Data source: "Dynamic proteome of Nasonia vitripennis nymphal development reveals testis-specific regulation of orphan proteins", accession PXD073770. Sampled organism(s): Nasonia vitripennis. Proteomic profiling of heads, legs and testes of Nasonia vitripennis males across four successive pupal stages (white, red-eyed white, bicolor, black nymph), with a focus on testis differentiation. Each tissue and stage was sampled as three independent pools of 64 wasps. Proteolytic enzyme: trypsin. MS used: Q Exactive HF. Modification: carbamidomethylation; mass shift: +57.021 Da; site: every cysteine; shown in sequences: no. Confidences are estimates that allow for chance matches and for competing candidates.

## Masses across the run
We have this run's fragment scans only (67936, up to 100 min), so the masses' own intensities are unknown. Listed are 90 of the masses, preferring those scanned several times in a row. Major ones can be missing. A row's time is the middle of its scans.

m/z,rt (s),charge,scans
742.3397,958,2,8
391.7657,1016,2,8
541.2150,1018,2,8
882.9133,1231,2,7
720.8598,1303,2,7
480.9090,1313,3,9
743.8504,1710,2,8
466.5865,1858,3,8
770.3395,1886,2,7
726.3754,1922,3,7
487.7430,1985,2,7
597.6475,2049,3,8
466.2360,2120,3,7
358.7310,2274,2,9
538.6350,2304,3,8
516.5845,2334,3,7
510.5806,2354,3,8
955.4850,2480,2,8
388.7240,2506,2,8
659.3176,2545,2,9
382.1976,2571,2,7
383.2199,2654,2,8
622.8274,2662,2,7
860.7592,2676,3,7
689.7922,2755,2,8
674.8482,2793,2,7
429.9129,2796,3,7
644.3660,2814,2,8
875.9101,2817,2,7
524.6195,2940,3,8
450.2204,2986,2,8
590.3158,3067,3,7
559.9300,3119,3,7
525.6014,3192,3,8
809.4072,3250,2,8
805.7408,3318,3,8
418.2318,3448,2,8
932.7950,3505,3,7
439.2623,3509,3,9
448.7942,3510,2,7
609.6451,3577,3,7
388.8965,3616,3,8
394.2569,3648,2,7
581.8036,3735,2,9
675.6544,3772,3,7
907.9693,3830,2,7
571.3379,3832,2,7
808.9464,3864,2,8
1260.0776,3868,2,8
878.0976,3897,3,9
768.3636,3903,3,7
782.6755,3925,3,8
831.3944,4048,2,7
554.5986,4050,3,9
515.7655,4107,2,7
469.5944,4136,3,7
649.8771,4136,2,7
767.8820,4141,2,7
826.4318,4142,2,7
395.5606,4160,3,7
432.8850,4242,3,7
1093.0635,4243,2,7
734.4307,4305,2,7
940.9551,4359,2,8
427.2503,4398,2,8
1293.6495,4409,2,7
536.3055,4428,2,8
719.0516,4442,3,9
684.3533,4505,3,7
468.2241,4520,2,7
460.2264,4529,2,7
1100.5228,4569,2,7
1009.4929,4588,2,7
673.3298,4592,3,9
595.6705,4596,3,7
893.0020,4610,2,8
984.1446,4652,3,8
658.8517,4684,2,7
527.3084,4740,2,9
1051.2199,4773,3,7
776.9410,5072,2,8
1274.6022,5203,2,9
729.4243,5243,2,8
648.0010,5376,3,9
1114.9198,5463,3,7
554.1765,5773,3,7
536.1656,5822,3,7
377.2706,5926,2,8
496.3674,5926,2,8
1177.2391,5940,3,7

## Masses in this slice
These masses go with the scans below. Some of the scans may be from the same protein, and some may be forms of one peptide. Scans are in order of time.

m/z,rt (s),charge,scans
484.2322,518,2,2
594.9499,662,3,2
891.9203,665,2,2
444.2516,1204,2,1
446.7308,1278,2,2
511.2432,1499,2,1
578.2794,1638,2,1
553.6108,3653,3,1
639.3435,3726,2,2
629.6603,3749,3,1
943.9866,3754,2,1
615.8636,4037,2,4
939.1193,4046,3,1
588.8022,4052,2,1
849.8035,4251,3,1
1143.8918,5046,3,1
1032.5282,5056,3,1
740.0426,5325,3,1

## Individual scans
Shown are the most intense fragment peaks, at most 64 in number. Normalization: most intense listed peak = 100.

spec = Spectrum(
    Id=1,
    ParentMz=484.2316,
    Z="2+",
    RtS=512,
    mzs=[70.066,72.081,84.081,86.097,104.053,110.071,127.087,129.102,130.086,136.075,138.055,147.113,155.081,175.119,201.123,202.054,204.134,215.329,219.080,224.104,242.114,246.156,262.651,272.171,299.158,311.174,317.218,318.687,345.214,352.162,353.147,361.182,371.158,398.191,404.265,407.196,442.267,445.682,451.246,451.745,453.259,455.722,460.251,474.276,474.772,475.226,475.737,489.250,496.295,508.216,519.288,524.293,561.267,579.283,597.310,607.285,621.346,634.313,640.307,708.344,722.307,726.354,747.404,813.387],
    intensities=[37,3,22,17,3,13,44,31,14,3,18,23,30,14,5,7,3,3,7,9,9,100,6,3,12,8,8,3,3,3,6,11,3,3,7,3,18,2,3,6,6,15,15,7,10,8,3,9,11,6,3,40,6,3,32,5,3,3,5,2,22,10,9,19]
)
Ranking:
  GPSEHVDAR (confidence 99%)
Source protein: Fascin-like domain-containing protein (100120455, A0A7M7G902)
Peak annotations:
* 70.066 = P immonium
* 72.081 = V immonium
* 110.071 = H immonium
* 127.087 = a2
* 155.081 = b2
* 175.119 = y1
* 224.104 = b3-H2O
* 242.114 = b3
* 246.156 = y2
* 299.158 = y5²⁺
* 352.162 = internal HVD
* 353.147 = b4-H2O
* 361.182 = y3
* 371.158 = b4
* 398.191 = y7-H2O²⁺
* 407.196 = y7²⁺
* 455.722 = y8²⁺
* 460.251 = y4
* 475.226 = precursor-H2O²⁺
* 508.216 = b5
* 597.310 = y5
* 607.285 = b6
* 708.344 = y6-H2O
* 722.307 = b7
* 726.354 = y6
* 813.387 = y7
Likely also present: AM(ox)LDDTRK, charge 2, m/z 483.24; its peaks: y1 147.113, b2 219.080, y3 404.265, y4 519.288, y5 634.313, y6 747.404

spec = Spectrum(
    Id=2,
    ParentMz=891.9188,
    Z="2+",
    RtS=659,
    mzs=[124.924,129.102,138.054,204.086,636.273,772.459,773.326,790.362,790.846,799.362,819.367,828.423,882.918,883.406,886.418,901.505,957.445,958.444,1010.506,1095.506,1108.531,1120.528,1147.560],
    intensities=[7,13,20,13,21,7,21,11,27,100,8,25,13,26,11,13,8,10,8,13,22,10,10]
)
Ranking:
  GKPEGGHYALHTCNNK (confidence 90%)
Source protein: Fascin-like domain-containing protein (100120455, A0A7M7G902)
Peak annotations:
* 129.102 = y1-H2O
* 636.273 = y5
* 773.326 = y6
* 790.362 = y14-H2O²⁺
* 790.846 = y14-NH3²⁺
* 799.362 = y14²⁺
* 882.918 = precursor-H2O²⁺
* 883.406 = precursor-NH3²⁺
* 886.418 = y7
* 957.445 = y8
* 958.444 = y8 iso1
* 1010.506 = b10
* 1120.528 = y9
* 1147.560 = b11

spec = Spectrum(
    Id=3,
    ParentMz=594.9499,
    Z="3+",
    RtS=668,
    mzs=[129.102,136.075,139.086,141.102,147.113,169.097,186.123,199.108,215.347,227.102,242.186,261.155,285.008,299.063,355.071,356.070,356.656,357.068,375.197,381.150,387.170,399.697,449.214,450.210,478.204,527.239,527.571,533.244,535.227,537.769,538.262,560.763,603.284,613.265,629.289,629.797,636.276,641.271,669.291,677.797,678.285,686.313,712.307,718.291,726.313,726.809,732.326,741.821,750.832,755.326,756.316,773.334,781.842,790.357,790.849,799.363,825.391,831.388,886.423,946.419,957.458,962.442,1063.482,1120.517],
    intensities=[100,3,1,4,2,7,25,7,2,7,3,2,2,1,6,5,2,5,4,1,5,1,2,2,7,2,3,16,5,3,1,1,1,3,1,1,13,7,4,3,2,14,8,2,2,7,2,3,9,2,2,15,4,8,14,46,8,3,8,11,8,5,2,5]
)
Same neutral mass as scan 2, in a different charge state and at about the same time. Shared peaks include that scan's y5, y6, y7, y8, y9 and y14²⁺.
Ranking:
  GKPEGGHYALHTCNNK (confidence 99%)
Source protein: Fascin-like domain-containing protein (100120455, A0A7M7G902)
Peak annotations:
* 129.102 = y1-H2O
* 136.075 = Y immonium
* 147.113 = y1
* 169.097 = b2-NH3
* 186.123 = b2
* 199.108 = internal PE-CO
* 227.102 = internal PE
* 261.155 = y2
* 375.197 = y3
* 381.150 = internal EGGH
* 387.170 = y6²⁺
* 449.214 = b9²⁺
* 478.204 = internal PEGGH
* 533.244 = y14³⁺
* 535.227 = y4
* 560.763 = y9²⁺
* 629.289 = y10²⁺
* 636.276 = y5
* 677.797 = y12-NH3²⁺
* 686.313 = y12²⁺
* 750.832 = y13²⁺
* 755.326 = y6-H2O
* 773.334 = y6
* 790.357 = y14-H2O²⁺
* 790.849 = y14-NH3²⁺
* 799.363 = y14²⁺
* 886.423 = y7
* 957.458 = y8
* 1120.517 = y9

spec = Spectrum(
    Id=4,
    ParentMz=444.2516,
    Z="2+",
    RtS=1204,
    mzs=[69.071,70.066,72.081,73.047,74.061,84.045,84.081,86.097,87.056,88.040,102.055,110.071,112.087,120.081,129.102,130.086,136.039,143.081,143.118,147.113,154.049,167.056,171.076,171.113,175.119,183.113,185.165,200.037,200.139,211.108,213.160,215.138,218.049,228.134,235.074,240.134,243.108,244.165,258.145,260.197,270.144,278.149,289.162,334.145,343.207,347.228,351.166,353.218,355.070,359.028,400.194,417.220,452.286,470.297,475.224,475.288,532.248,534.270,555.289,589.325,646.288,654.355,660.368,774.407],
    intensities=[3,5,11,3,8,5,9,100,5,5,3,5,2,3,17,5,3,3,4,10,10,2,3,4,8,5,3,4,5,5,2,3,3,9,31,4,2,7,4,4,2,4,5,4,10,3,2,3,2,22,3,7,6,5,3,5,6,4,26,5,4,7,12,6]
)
Ranking:
  INANGASLK (confidence 99%)
Source protein: Fascin-like domain-containing protein (100120455, A0A7M7G902)
Peak annotations:
* 84.081 = K-NH3 immonium
* 86.097 = L/I immonium
* 87.056 = N immonium
* 129.102 = y1-H2O
* 130.086 = y1-NH3
* 147.113 = y1
* 200.139 = a2
* 211.108 = b2-NH3
* 228.134 = b2
* 243.108 = internal ANG
* 260.197 = y2
* 347.228 = y3
* 475.288 = y5
* 589.325 = y6
* 660.368 = y7
* 774.407 = y8

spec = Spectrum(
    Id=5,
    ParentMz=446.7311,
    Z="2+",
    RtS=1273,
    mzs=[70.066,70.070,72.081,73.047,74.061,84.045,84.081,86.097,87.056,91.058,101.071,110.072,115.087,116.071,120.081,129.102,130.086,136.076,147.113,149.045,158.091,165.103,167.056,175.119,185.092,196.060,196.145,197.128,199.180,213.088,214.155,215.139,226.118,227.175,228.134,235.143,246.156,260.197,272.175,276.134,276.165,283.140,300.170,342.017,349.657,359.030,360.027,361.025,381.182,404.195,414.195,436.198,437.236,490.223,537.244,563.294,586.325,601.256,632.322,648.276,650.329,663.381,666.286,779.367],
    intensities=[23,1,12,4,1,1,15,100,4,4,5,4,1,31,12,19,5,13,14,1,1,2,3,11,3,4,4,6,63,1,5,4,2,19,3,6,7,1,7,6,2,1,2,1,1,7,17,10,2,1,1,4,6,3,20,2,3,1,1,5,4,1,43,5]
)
Ranking:
  LLETCTR (confidence 99%)
Source protein: Fascin-like domain-containing protein (100120455, A0A7M7G902)
Peak annotations:
* 74.061 = T immonium
* 84.045 = E-H2O immonium
* 86.097 = L/I immonium
* 158.091 = y1-NH3
* 175.119 = y1
* 199.180 = a2
* 227.175 = b2
* 276.165 = y2
* 381.182 = y6-H2O²⁺
* 436.198 = y3
* 537.244 = y4
* 648.276 = y5-H2O
* 666.286 = y5
* 779.367 = y6

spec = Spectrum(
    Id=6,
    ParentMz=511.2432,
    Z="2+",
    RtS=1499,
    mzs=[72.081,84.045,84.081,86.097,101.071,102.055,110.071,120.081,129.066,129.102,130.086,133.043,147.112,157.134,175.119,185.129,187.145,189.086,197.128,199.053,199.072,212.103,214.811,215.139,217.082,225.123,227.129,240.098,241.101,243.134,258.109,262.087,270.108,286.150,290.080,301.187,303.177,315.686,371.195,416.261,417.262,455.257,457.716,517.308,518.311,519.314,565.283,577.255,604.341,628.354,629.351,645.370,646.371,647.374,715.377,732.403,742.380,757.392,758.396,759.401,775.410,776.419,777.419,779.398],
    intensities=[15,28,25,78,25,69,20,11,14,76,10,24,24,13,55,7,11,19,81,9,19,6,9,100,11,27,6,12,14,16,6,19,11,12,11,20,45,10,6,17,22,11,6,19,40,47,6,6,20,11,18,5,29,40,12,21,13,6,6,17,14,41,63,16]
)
Ranking:
  CEQGFVGPK (confidence 90%)
Source protein: Fascin-like domain-containing protein (100120455, A0A7M7G902)
Peak annotations:
* 72.081 = V immonium
* 84.045 = E-H2O immonium
* 84.081 = K-NH3 immonium
* 101.071 = Q immonium
* 102.055 = E immonium
* 120.081 = F immonium
* 129.102 = y1-H2O
* 130.086 = y1-NH3
* 133.043 = a1
* 147.112 = y1
* 262.087 = a2
* 290.080 = b2
* 301.187 = y3
* 604.341 = y6
* 715.377 = y7-NH3
* 732.403 = y7

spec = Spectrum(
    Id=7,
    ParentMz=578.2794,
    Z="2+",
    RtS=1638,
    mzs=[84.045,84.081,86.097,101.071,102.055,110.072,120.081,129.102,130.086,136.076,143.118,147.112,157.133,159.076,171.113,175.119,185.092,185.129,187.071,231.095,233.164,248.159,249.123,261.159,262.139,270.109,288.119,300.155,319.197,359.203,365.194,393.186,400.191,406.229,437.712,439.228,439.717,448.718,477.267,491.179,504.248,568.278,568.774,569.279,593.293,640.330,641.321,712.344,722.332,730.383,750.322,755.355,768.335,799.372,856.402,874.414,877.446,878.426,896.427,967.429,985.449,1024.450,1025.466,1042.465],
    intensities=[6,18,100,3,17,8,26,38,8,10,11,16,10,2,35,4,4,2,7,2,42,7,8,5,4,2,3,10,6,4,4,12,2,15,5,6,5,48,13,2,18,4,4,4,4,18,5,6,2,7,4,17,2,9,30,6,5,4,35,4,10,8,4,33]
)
Ranking:
  LGETDYASATK (confidence 99%)
Source protein: Fascin-like domain-containing protein (100120455, A0A7M7G902)
Peak annotations:
* 84.045 = E-H2O immonium
* 84.081 = K-NH3 immonium
* 86.097 = L/I immonium
* 102.055 = E immonium
* 129.102 = y1-H2O
* 130.086 = y1-NH3
* 136.076 = Y immonium
* 143.118 = a2
* 147.112 = y1
* 159.076 = internal AS
* 171.113 = b2
* 187.071 = internal GE
* 231.095 = internal ET
* 248.159 = y2
* 270.109 = internal GET-H2O
* 288.119 = internal GET
* 300.155 = b3
* 319.197 = y3
* 406.229 = y4
* 477.267 = y5
* 569.279 = precursor-H2O²⁺
* 640.330 = y6
* 722.332 = a7
* 750.322 = b7
* 755.355 = y7
* 856.402 = y8
* 967.429 = y9-H2O
* 985.449 = y9
* 1024.450 = y10-H2O
* 1042.465 = y10

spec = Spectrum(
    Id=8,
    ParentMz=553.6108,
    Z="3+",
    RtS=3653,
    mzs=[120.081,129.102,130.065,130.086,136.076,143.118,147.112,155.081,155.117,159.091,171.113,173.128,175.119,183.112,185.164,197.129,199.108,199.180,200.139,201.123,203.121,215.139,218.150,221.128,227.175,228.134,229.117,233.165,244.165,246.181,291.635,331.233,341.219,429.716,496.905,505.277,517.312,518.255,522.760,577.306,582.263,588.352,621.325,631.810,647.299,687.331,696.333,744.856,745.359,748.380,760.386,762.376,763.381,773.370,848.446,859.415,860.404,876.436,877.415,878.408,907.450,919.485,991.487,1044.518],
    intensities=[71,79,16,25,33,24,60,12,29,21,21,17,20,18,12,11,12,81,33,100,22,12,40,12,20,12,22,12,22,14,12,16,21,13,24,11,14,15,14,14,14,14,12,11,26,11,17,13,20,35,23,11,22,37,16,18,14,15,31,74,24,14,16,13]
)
Ranking:
  LGPEAFHFIEGNEAK (confidence 99%)
Source protein: alpha-1,2-Mannosidase (A0A7M7GBD6)
Peak annotations:
* 120.081 = F immonium
* 129.102 = y1-H2O
* 130.086 = y1-NH3
* 143.118 = a2
* 147.112 = y1
* 171.113 = b2
* 200.139 = y2-H2O
* 201.123 = y2-NH3
* 218.150 = y2
* 496.905 = y13³⁺
* 518.255 = y5
* 522.760 = y9²⁺
* 582.263 = internal PEAFH
* 631.810 = y11²⁺
* 647.299 = y6
* 687.331 = y12-H2O²⁺
* 696.333 = y12²⁺
* 744.856 = y13²⁺
* 745.359 = y13²⁺ iso1
* 760.386 = y7
* 773.370 = y14²⁺
* 907.450 = y8
* 1044.518 = y9

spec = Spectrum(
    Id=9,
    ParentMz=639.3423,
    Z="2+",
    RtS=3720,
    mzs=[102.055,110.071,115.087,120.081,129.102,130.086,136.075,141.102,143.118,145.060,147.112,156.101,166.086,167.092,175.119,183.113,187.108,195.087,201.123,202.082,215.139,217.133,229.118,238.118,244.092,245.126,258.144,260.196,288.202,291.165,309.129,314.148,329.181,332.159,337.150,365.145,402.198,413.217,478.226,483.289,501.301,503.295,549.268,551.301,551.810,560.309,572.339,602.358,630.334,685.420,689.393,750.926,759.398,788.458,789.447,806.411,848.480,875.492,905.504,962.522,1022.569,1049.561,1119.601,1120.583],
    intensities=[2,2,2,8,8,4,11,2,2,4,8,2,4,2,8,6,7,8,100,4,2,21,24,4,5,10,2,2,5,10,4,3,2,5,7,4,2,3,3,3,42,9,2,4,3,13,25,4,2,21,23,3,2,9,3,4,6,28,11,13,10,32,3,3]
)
Ranking:
  DISGGYLAPIGSK (confidence 99%)
Source protein: Fascin-like domain-containing protein (100120455, A0A7M7G902)
Peak annotations:
* 129.102 = y1-H2O
* 130.086 = y1-NH3
* 136.075 = Y immonium
* 145.060 = internal SG
* 147.112 = y1
* 201.123 = a2
* 202.082 = internal SGG
* 229.118 = b2
* 258.144 = internal ISG
* 291.165 = y3
* 365.145 = internal SGGY
* 483.289 = y5-H2O
* 501.301 = y5
* 572.339 = y6
* 630.334 = precursor-H2O²⁺
* 685.420 = y7
* 848.480 = y8
* 905.504 = y9
* 962.522 = y10
* 1049.561 = y11

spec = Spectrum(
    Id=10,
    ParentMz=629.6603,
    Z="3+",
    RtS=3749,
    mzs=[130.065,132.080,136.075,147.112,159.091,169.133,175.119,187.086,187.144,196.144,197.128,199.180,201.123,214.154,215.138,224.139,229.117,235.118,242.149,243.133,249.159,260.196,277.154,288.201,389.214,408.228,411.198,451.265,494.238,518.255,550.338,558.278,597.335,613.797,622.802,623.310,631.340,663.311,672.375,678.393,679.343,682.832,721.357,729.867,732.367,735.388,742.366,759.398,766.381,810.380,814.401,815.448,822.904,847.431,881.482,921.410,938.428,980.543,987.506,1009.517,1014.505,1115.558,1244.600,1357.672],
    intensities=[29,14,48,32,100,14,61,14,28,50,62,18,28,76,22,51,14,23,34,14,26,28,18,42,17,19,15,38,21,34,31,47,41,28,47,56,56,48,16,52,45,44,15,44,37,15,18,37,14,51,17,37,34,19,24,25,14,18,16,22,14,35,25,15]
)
Ranking:
  QLWTLEGNEHQVYLR isolated at M+1 (confidence 99%)
Source protein: Fascin-like domain-containing protein (100120455, A0A7M7G902)
Peak annotations:
* 136.075 = Y immonium
* 159.091 = W immonium
* 175.119 = y1
* 187.144 = internal TL-CO
* 197.128 = internal TL-H2O
* 214.154 = a2
* 215.138 = internal TL
* 224.139 = b2-H2O
* 242.149 = b2
* 243.133 = internal LE
* 249.159 = internal YL-CO
* 277.154 = internal YL
* 288.201 = y2
* 408.228 = y6²⁺
* 411.198 = b3-NH3
* 451.265 = y3
* 550.338 = y4
* 558.278 = y9²⁺
* 613.797 = y10-H2O²⁺
* 622.802 = y10²⁺
* 623.310 = precursor-H2O³⁺
* 678.393 = y5
* 679.343 = y11²⁺
* 721.357 = y12-NH3²⁺
* 729.867 = y12²⁺
* 814.401 = y13-NH3²⁺
* 815.448 = y6
* 822.904 = y13²⁺
* 1115.558 = y9
* 1244.600 = y10
* 1357.672 = y11

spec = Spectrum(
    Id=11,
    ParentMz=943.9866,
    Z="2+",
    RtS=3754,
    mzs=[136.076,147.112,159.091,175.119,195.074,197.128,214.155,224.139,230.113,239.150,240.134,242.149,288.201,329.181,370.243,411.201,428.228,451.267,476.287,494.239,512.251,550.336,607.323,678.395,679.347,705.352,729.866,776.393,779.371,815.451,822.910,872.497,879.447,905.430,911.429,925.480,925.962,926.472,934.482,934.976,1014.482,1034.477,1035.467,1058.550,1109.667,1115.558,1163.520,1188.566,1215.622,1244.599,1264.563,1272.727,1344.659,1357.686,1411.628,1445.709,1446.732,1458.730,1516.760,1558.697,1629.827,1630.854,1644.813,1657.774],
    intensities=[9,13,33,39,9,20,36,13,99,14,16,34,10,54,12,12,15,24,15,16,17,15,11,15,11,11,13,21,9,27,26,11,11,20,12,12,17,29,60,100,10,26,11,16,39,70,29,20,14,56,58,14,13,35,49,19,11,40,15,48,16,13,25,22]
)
Ranking:
  QLWTLEGNEHQVYLR isolated at M+1 (confidence 99%)
Source protein: Fascin-like domain-containing protein (100120455, A0A7M7G902)
Peak annotations:
* 136.076 = Y immonium
* 159.091 = W immonium
* 175.119 = y1
* 214.155 = a2
* 224.139 = b2-H2O
* 242.149 = b2
* 288.201 = y2
* 411.201 = b3-NH3
* 428.228 = b3
* 451.267 = y3
* 494.239 = internal EHQV
* 512.251 = b4-NH3
* 550.336 = y4
* 678.395 = y5
* 679.347 = y11²⁺
* 729.866 = y12²⁺
* 815.451 = y6
* 822.910 = y13²⁺
* 879.447 = y14²⁺
* 926.472 = y7-H2O
* 934.482 = precursor-H2O²⁺
* 934.976 = precursor-NH3²⁺
* 1058.550 = y8
* 1115.558 = y9
* 1244.599 = y10
* 1357.686 = y11
* 1458.730 = y12
* 1644.813 = y13

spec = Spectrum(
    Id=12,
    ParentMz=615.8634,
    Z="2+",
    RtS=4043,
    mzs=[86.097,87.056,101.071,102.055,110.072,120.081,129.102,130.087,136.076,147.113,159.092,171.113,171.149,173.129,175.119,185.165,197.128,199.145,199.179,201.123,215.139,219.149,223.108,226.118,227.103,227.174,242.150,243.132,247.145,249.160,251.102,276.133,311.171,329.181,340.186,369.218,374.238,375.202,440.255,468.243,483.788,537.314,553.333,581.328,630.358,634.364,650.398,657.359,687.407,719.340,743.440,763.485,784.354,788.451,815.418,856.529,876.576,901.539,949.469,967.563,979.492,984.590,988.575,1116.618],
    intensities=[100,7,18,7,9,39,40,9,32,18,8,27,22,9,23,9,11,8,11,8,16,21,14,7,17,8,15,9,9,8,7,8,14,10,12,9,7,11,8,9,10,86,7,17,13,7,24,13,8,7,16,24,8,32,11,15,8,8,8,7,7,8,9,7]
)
Ranking:
  AGPELLIPAPPR (confidence 99%)
Source protein: alpha-1,2-Mannosidase (A0A7M7GBD6)
Peak annotations:
* 86.097 = L/I immonium
* 101.071 = a2
* 102.055 = E immonium
* 175.119 = y1
* 226.118 = b3
* 340.186 = internal PEL
* 369.218 = y3
* 440.255 = y4
* 468.243 = b5
* 537.314 = y5
* 553.333 = a6
* 581.328 = b6
* 650.398 = y6
* 763.485 = y7
* 876.576 = y8
* 988.575 = y9-NH3
Likely also present: VFQLLNQAGIK, charge 2, m/z 615.86; its peaks: y1 147.113, b2 247.145, b3 375.202, y6 630.358, y7 743.440, y8 856.529

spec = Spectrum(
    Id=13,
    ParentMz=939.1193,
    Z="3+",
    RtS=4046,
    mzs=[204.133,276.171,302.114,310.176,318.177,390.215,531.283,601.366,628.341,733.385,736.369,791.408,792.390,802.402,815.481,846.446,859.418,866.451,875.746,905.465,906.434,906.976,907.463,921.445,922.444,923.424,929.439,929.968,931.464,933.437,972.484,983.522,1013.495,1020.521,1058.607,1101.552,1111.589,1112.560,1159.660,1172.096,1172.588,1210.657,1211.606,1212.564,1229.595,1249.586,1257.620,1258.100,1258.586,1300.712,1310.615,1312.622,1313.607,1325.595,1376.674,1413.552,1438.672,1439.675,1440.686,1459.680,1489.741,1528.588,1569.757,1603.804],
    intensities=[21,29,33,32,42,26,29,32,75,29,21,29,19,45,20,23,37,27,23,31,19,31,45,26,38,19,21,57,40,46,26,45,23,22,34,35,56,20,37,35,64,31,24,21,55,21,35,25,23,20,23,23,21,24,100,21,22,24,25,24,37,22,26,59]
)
Ranking:
  (ac)-MQSNGTEHSENGVDKTGWTIGLINGK (confidence 90%)
Source protein: Fascin-like domain-containing protein (100120455, A0A7M7G902)
Peak annotations:
* 204.133 = y2
* 302.114 = b2
* 318.177 = y3
* 601.366 = y6
* 933.437 = precursor-NH3³⁺
* 1058.607 = y10
* 1159.660 = y11
* 1249.586 = b23²⁺
* 1257.620 = y24²⁺
* 1312.622 = y25-H2O²⁺
* 1413.552 = b13
* 1528.588 = b14
Likely also present: FKNIFQEIYEKEYK, charge 2, m/z 939.99; its peaks: b2 276.171, y2 310.176, b3 390.215, y6 859.418, b7 907.463, y8 1101.552, y10 1376.674, y12 1603.804

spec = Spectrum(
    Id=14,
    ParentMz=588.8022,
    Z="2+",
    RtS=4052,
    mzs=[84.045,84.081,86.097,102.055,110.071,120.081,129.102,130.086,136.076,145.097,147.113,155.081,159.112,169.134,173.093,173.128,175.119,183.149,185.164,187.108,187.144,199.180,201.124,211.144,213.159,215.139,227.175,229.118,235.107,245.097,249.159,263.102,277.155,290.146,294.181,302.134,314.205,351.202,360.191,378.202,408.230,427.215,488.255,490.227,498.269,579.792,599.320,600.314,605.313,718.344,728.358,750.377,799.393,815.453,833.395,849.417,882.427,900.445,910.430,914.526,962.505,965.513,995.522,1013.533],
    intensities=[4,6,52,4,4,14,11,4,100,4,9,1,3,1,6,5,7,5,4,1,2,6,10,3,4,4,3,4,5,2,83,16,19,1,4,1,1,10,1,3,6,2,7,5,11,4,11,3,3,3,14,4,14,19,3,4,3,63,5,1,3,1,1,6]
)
Ranking:
  YLTAETFGFK (confidence 99%)
Source protein: Fascin-like domain-containing protein (100120455, A0A7M7G902)
Peak annotations:
* 84.045 = E-H2O immonium
* 84.081 = K-NH3 immonium
* 86.097 = L/I immonium
* 102.055 = E immonium
* 120.081 = F immonium
* 129.102 = y1-H2O
* 130.086 = y1-NH3
* 136.076 = Y immonium
* 145.097 = internal TA-CO
* 147.113 = y1
* 155.081 = internal TA-H2O
* 173.093 = internal TA
* 187.144 = internal LT-CO
* 215.139 = internal LT
* 249.159 = a2
* 277.155 = b2
* 294.181 = y2
* 302.134 = internal TAE
* 351.202 = y3
* 360.191 = b3-H2O
* 378.202 = b3
* 498.269 = y4
* 579.792 = precursor-H2O²⁺
* 599.320 = y5
* 728.358 = y6
* 799.393 = y7
* 882.427 = y8-H2O
* 900.445 = y8
* 995.522 = y9-H2O
* 1013.533 = y9

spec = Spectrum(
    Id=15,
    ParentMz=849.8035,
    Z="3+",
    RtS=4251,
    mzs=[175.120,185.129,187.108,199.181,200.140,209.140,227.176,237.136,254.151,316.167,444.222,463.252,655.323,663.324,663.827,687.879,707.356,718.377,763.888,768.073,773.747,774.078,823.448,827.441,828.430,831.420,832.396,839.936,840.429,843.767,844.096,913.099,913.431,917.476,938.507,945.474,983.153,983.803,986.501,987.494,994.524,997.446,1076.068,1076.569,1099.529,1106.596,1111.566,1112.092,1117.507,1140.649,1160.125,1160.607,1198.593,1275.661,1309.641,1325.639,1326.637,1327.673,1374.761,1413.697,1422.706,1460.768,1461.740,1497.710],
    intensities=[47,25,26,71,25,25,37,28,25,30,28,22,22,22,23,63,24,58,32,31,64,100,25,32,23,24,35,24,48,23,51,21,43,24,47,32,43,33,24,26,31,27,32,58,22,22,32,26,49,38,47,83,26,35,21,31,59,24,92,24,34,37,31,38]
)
Ranking:
  LLPAFQTETGIPHSLINLHTGASK isolated at M+2 (confidence 85%)
  something unlisted (confidence 15%)
Source protein: alpha-1,2-Mannosidase (A0A7M7GBD6)
Peak annotations:
* 199.181 = a2
* 227.176 = b2
* 316.167 = internal PAF
* 463.252 = y5
* 687.879 = y13²⁺
* 773.747 = y22³⁺
* 774.078 = y22³⁺ iso1
* 823.448 = y16²⁺
* 827.441 = y8
* 938.507 = y18²⁺
* 1076.068 = y20²⁺
* 1076.569 = y20²⁺ iso1
* 1111.566 = y21²⁺
* 1112.092 = b21-H2O²⁺
* 1140.649 = y11
* 1160.125 = y22²⁺
* 1374.761 = y13

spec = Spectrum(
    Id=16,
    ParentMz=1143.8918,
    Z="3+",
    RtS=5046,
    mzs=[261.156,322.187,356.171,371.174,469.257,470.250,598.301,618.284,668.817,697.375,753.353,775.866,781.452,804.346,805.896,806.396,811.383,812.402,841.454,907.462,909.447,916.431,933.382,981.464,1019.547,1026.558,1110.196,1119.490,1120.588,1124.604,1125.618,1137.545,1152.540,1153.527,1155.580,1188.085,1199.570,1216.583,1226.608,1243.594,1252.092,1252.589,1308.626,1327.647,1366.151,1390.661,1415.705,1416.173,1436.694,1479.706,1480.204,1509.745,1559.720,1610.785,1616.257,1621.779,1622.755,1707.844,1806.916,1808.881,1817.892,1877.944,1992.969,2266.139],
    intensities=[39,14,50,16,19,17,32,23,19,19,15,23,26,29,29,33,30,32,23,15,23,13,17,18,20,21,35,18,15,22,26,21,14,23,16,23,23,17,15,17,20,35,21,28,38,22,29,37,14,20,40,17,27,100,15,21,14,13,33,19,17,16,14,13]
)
Ranking:
  FAHLSASQDEIHVDAPVPWGEDTLFTLEFR isolated at M+2 (confidence 90%)
Source protein: Fascin-like domain-containing protein (100120455, A0A7M7G902)
Peak annotations:
* 322.187 = y2
* 356.171 = b3
* 469.257 = b4
* 668.817 = b12²⁺
* 775.866 = b14²⁺
* 805.896 = y13²⁺
* 806.396 = y13²⁺ iso1
* 811.383 = b15²⁺
* 909.447 = b17²⁺
* 1026.558 = y8
* 1137.545 = precursor-NH3³⁺
* 1199.570 = b11
* 1252.092 = b23²⁺
* 1252.589 = b23²⁺ iso1
* 1308.626 = b24²⁺
* 1327.647 = y11
* 1436.694 = y25²⁺
* 1480.204 = y26²⁺
* 1610.785 = y13
* 1621.779 = b15
* 1806.916 = y15
* 1817.892 = b17
* 1877.944 = y16
* 1992.969 = y17

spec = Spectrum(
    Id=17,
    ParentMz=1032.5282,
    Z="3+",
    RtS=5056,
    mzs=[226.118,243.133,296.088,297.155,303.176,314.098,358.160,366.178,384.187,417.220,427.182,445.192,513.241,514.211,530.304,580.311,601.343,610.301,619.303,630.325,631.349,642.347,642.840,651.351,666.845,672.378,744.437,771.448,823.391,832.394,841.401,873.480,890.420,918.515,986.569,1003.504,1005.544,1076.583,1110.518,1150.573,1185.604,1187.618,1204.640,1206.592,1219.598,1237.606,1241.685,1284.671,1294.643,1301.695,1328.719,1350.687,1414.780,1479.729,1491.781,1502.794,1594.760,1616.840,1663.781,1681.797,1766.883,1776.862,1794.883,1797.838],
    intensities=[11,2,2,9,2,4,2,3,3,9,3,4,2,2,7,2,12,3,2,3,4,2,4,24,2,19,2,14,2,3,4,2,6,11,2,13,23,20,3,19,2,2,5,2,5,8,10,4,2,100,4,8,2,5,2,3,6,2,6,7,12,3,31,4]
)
Ranking:
  STTVTRDELFSLEDSLPQASFVAALNQR (confidence 99%)
Source protein: Fascin-like domain-containing protein (100120455, A0A7M7G902)
Peak annotations:
* 226.118 = internal PQ
* 243.133 = internal EL
* 297.155 = internal PQA
* 303.176 = y2
* 358.160 = internal DEL
* 384.187 = internal PQAS
* 417.220 = y3
* 445.192 = internal SLED
* 530.304 = y4
* 601.343 = y5
* 610.301 = b11-H2O²⁺
* 619.303 = b11²⁺
* 630.325 = internal PQASFV
* 642.347 = y12-H2O²⁺
* 642.840 = y12-NH3²⁺
* 651.351 = y12²⁺
* 666.845 = b12-H2O²⁺
* 672.378 = y6
* 771.448 = y7
* 832.394 = b15-H2O²⁺
* 841.401 = b15²⁺
* 890.420 = b8
* 918.515 = y8
* 1003.504 = b9
* 1005.544 = y9
* 1076.583 = y10
* 1150.573 = b10
* 1187.618 = y11-NH3
* 1204.640 = y11
* 1219.598 = b11-H2O
* 1237.606 = b11
* 1284.671 = y12-NH3
* 1301.695 = y12
* 1350.687 = b12
* 1414.780 = y13
* 1479.729 = b13
* 1594.760 = b14
* 1616.840 = y15
* 1663.781 = b15-H2O
* 1681.797 = b15
* 1766.883 = a16
* 1776.862 = b16-H2O
* 1794.883 = b16

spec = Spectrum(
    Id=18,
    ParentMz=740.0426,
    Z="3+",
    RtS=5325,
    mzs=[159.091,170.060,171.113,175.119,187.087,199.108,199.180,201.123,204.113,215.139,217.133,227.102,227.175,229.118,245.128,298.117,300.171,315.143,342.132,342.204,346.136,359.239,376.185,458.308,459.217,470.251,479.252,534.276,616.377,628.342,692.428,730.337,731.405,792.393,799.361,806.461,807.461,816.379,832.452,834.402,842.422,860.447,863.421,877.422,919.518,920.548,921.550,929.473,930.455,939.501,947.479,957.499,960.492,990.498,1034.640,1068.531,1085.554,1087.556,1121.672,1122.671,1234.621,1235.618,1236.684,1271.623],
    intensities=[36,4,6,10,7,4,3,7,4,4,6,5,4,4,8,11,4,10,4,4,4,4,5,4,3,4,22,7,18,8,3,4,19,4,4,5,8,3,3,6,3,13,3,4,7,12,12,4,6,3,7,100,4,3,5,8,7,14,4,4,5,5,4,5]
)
Ranking:
  SSNGLFDLLWQPEDGTVALR (confidence 99%)
Source protein: Fascin-like domain-containing protein (100120455, A0A7M7G902)
Peak annotations:
* 159.091 = W immonium
* 171.113 = internal GL
* 175.119 = y1
* 199.108 = internal PE-CO
* 199.180 = internal LL-CO
* 201.123 = internal TV
* 227.102 = internal PE
* 227.175 = internal LL
* 229.118 = internal DL
* 300.171 = internal LW
* 315.143 = internal WQ
* 342.204 = internal DLL
* 346.136 = b4
* 359.239 = y3
* 376.185 = internal LFD
* 458.308 = y4
* 459.217 = b5
* 470.251 = y9-H2O²⁺
* 479.252 = y9²⁺
* 534.276 = y10-H2O²⁺
* 616.377 = y6
* 731.405 = y7
* 816.379 = b8-H2O
* 834.402 = b8
* 860.447 = y8
* 929.473 = b9-H2O
* 930.455 = b9-NH3
* 947.479 = b9
* 957.499 = y9
* 1068.531 = y10-NH3
* 1085.554 = y10
* 1271.623 = y11

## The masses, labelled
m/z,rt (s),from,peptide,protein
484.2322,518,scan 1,GPSEHVDAR,Fascin-like domain-containing protein (A0A7M7G902)
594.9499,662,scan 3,GKPEGGHYALHTCNNK,Fascin-like domain-containing protein (A0A7M7G902)
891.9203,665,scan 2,GKPEGGHYALHTCNNK,Fascin-like domain-containing protein (A0A7M7G902)
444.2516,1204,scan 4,INANGASLK,Fascin-like domain-containing protein (A0A7M7G902)
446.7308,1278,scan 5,LLETCTR,Fascin-like domain-containing protein (A0A7M7G902)
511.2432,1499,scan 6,CEQGFVGPK,Fascin-like domain-containing protein (A0A7M7G902)
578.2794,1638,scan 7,LGETDYASATK,Fascin-like domain-containing protein (A0A7M7G902)
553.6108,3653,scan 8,LGPEAFHFIEGNEAK,"alpha-1,2-Mannosidase (A0A7M7GBD6)"
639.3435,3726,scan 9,DISGGYLAPIGSK,Fascin-like domain-containing protein (A0A7M7G902)
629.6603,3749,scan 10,QLWTLEGNEHQVYLR isolated at M+1,Fascin-like domain-containing protein (A0A7M7G902)
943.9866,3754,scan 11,QLWTLEGNEHQVYLR isolated at M+1,Fascin-like domain-containing protein (A0A7M7G902)
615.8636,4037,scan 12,AGPELLIPAPPR,"alpha-1,2-Mannosidase (A0A7M7GBD6)"
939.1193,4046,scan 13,(ac)-MQSNGTEHSENGVDKTGWTIGLINGK,Fascin-like domain-containing protein (A0A7M7G902)
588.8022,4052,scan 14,YLTAETFGFK,Fascin-like domain-containing protein (A0A7M7G902)
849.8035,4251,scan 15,LLPAFQTETGIPHSLINLHTGASK isolated at M+2,"alpha-1,2-Mannosidase (A0A7M7GBD6)"
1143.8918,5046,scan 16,FAHLSASQDEIHVDAPVPWGEDTLFTLEFR isolated at M+2,Fascin-like domain-containing protein (A0A7M7G902)
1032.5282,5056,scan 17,STTVTRDELFSLEDSLPQASFVAALNQR,Fascin-like domain-containing protein (A0A7M7G902)
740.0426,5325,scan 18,SSNGLFDLLWQPEDGTVALR,Fascin-like domain-containing protein (A0A7M7G902)

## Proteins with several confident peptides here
- Scans 1, 2, 3, 4, 5, 6, 7, 9, 10, 11, 13, 14, 16, 17 and 18: 13 peptides of Fascin-like domain-containing protein (100120455, A0A7M7G902). These scans cover residues 1-26, 29-47, 50-64, 156-210, 218-224, 241-253, 260-287, 347-366, 411-419 and 504-514 of its 517 residues.
- Scans 8, 12 and 15: 3 peptides of alpha-1,2-Mannosidase (A0A7M7GBD6). These scans cover residues 80-91, 312-335 and 519-533 of its 653 residues.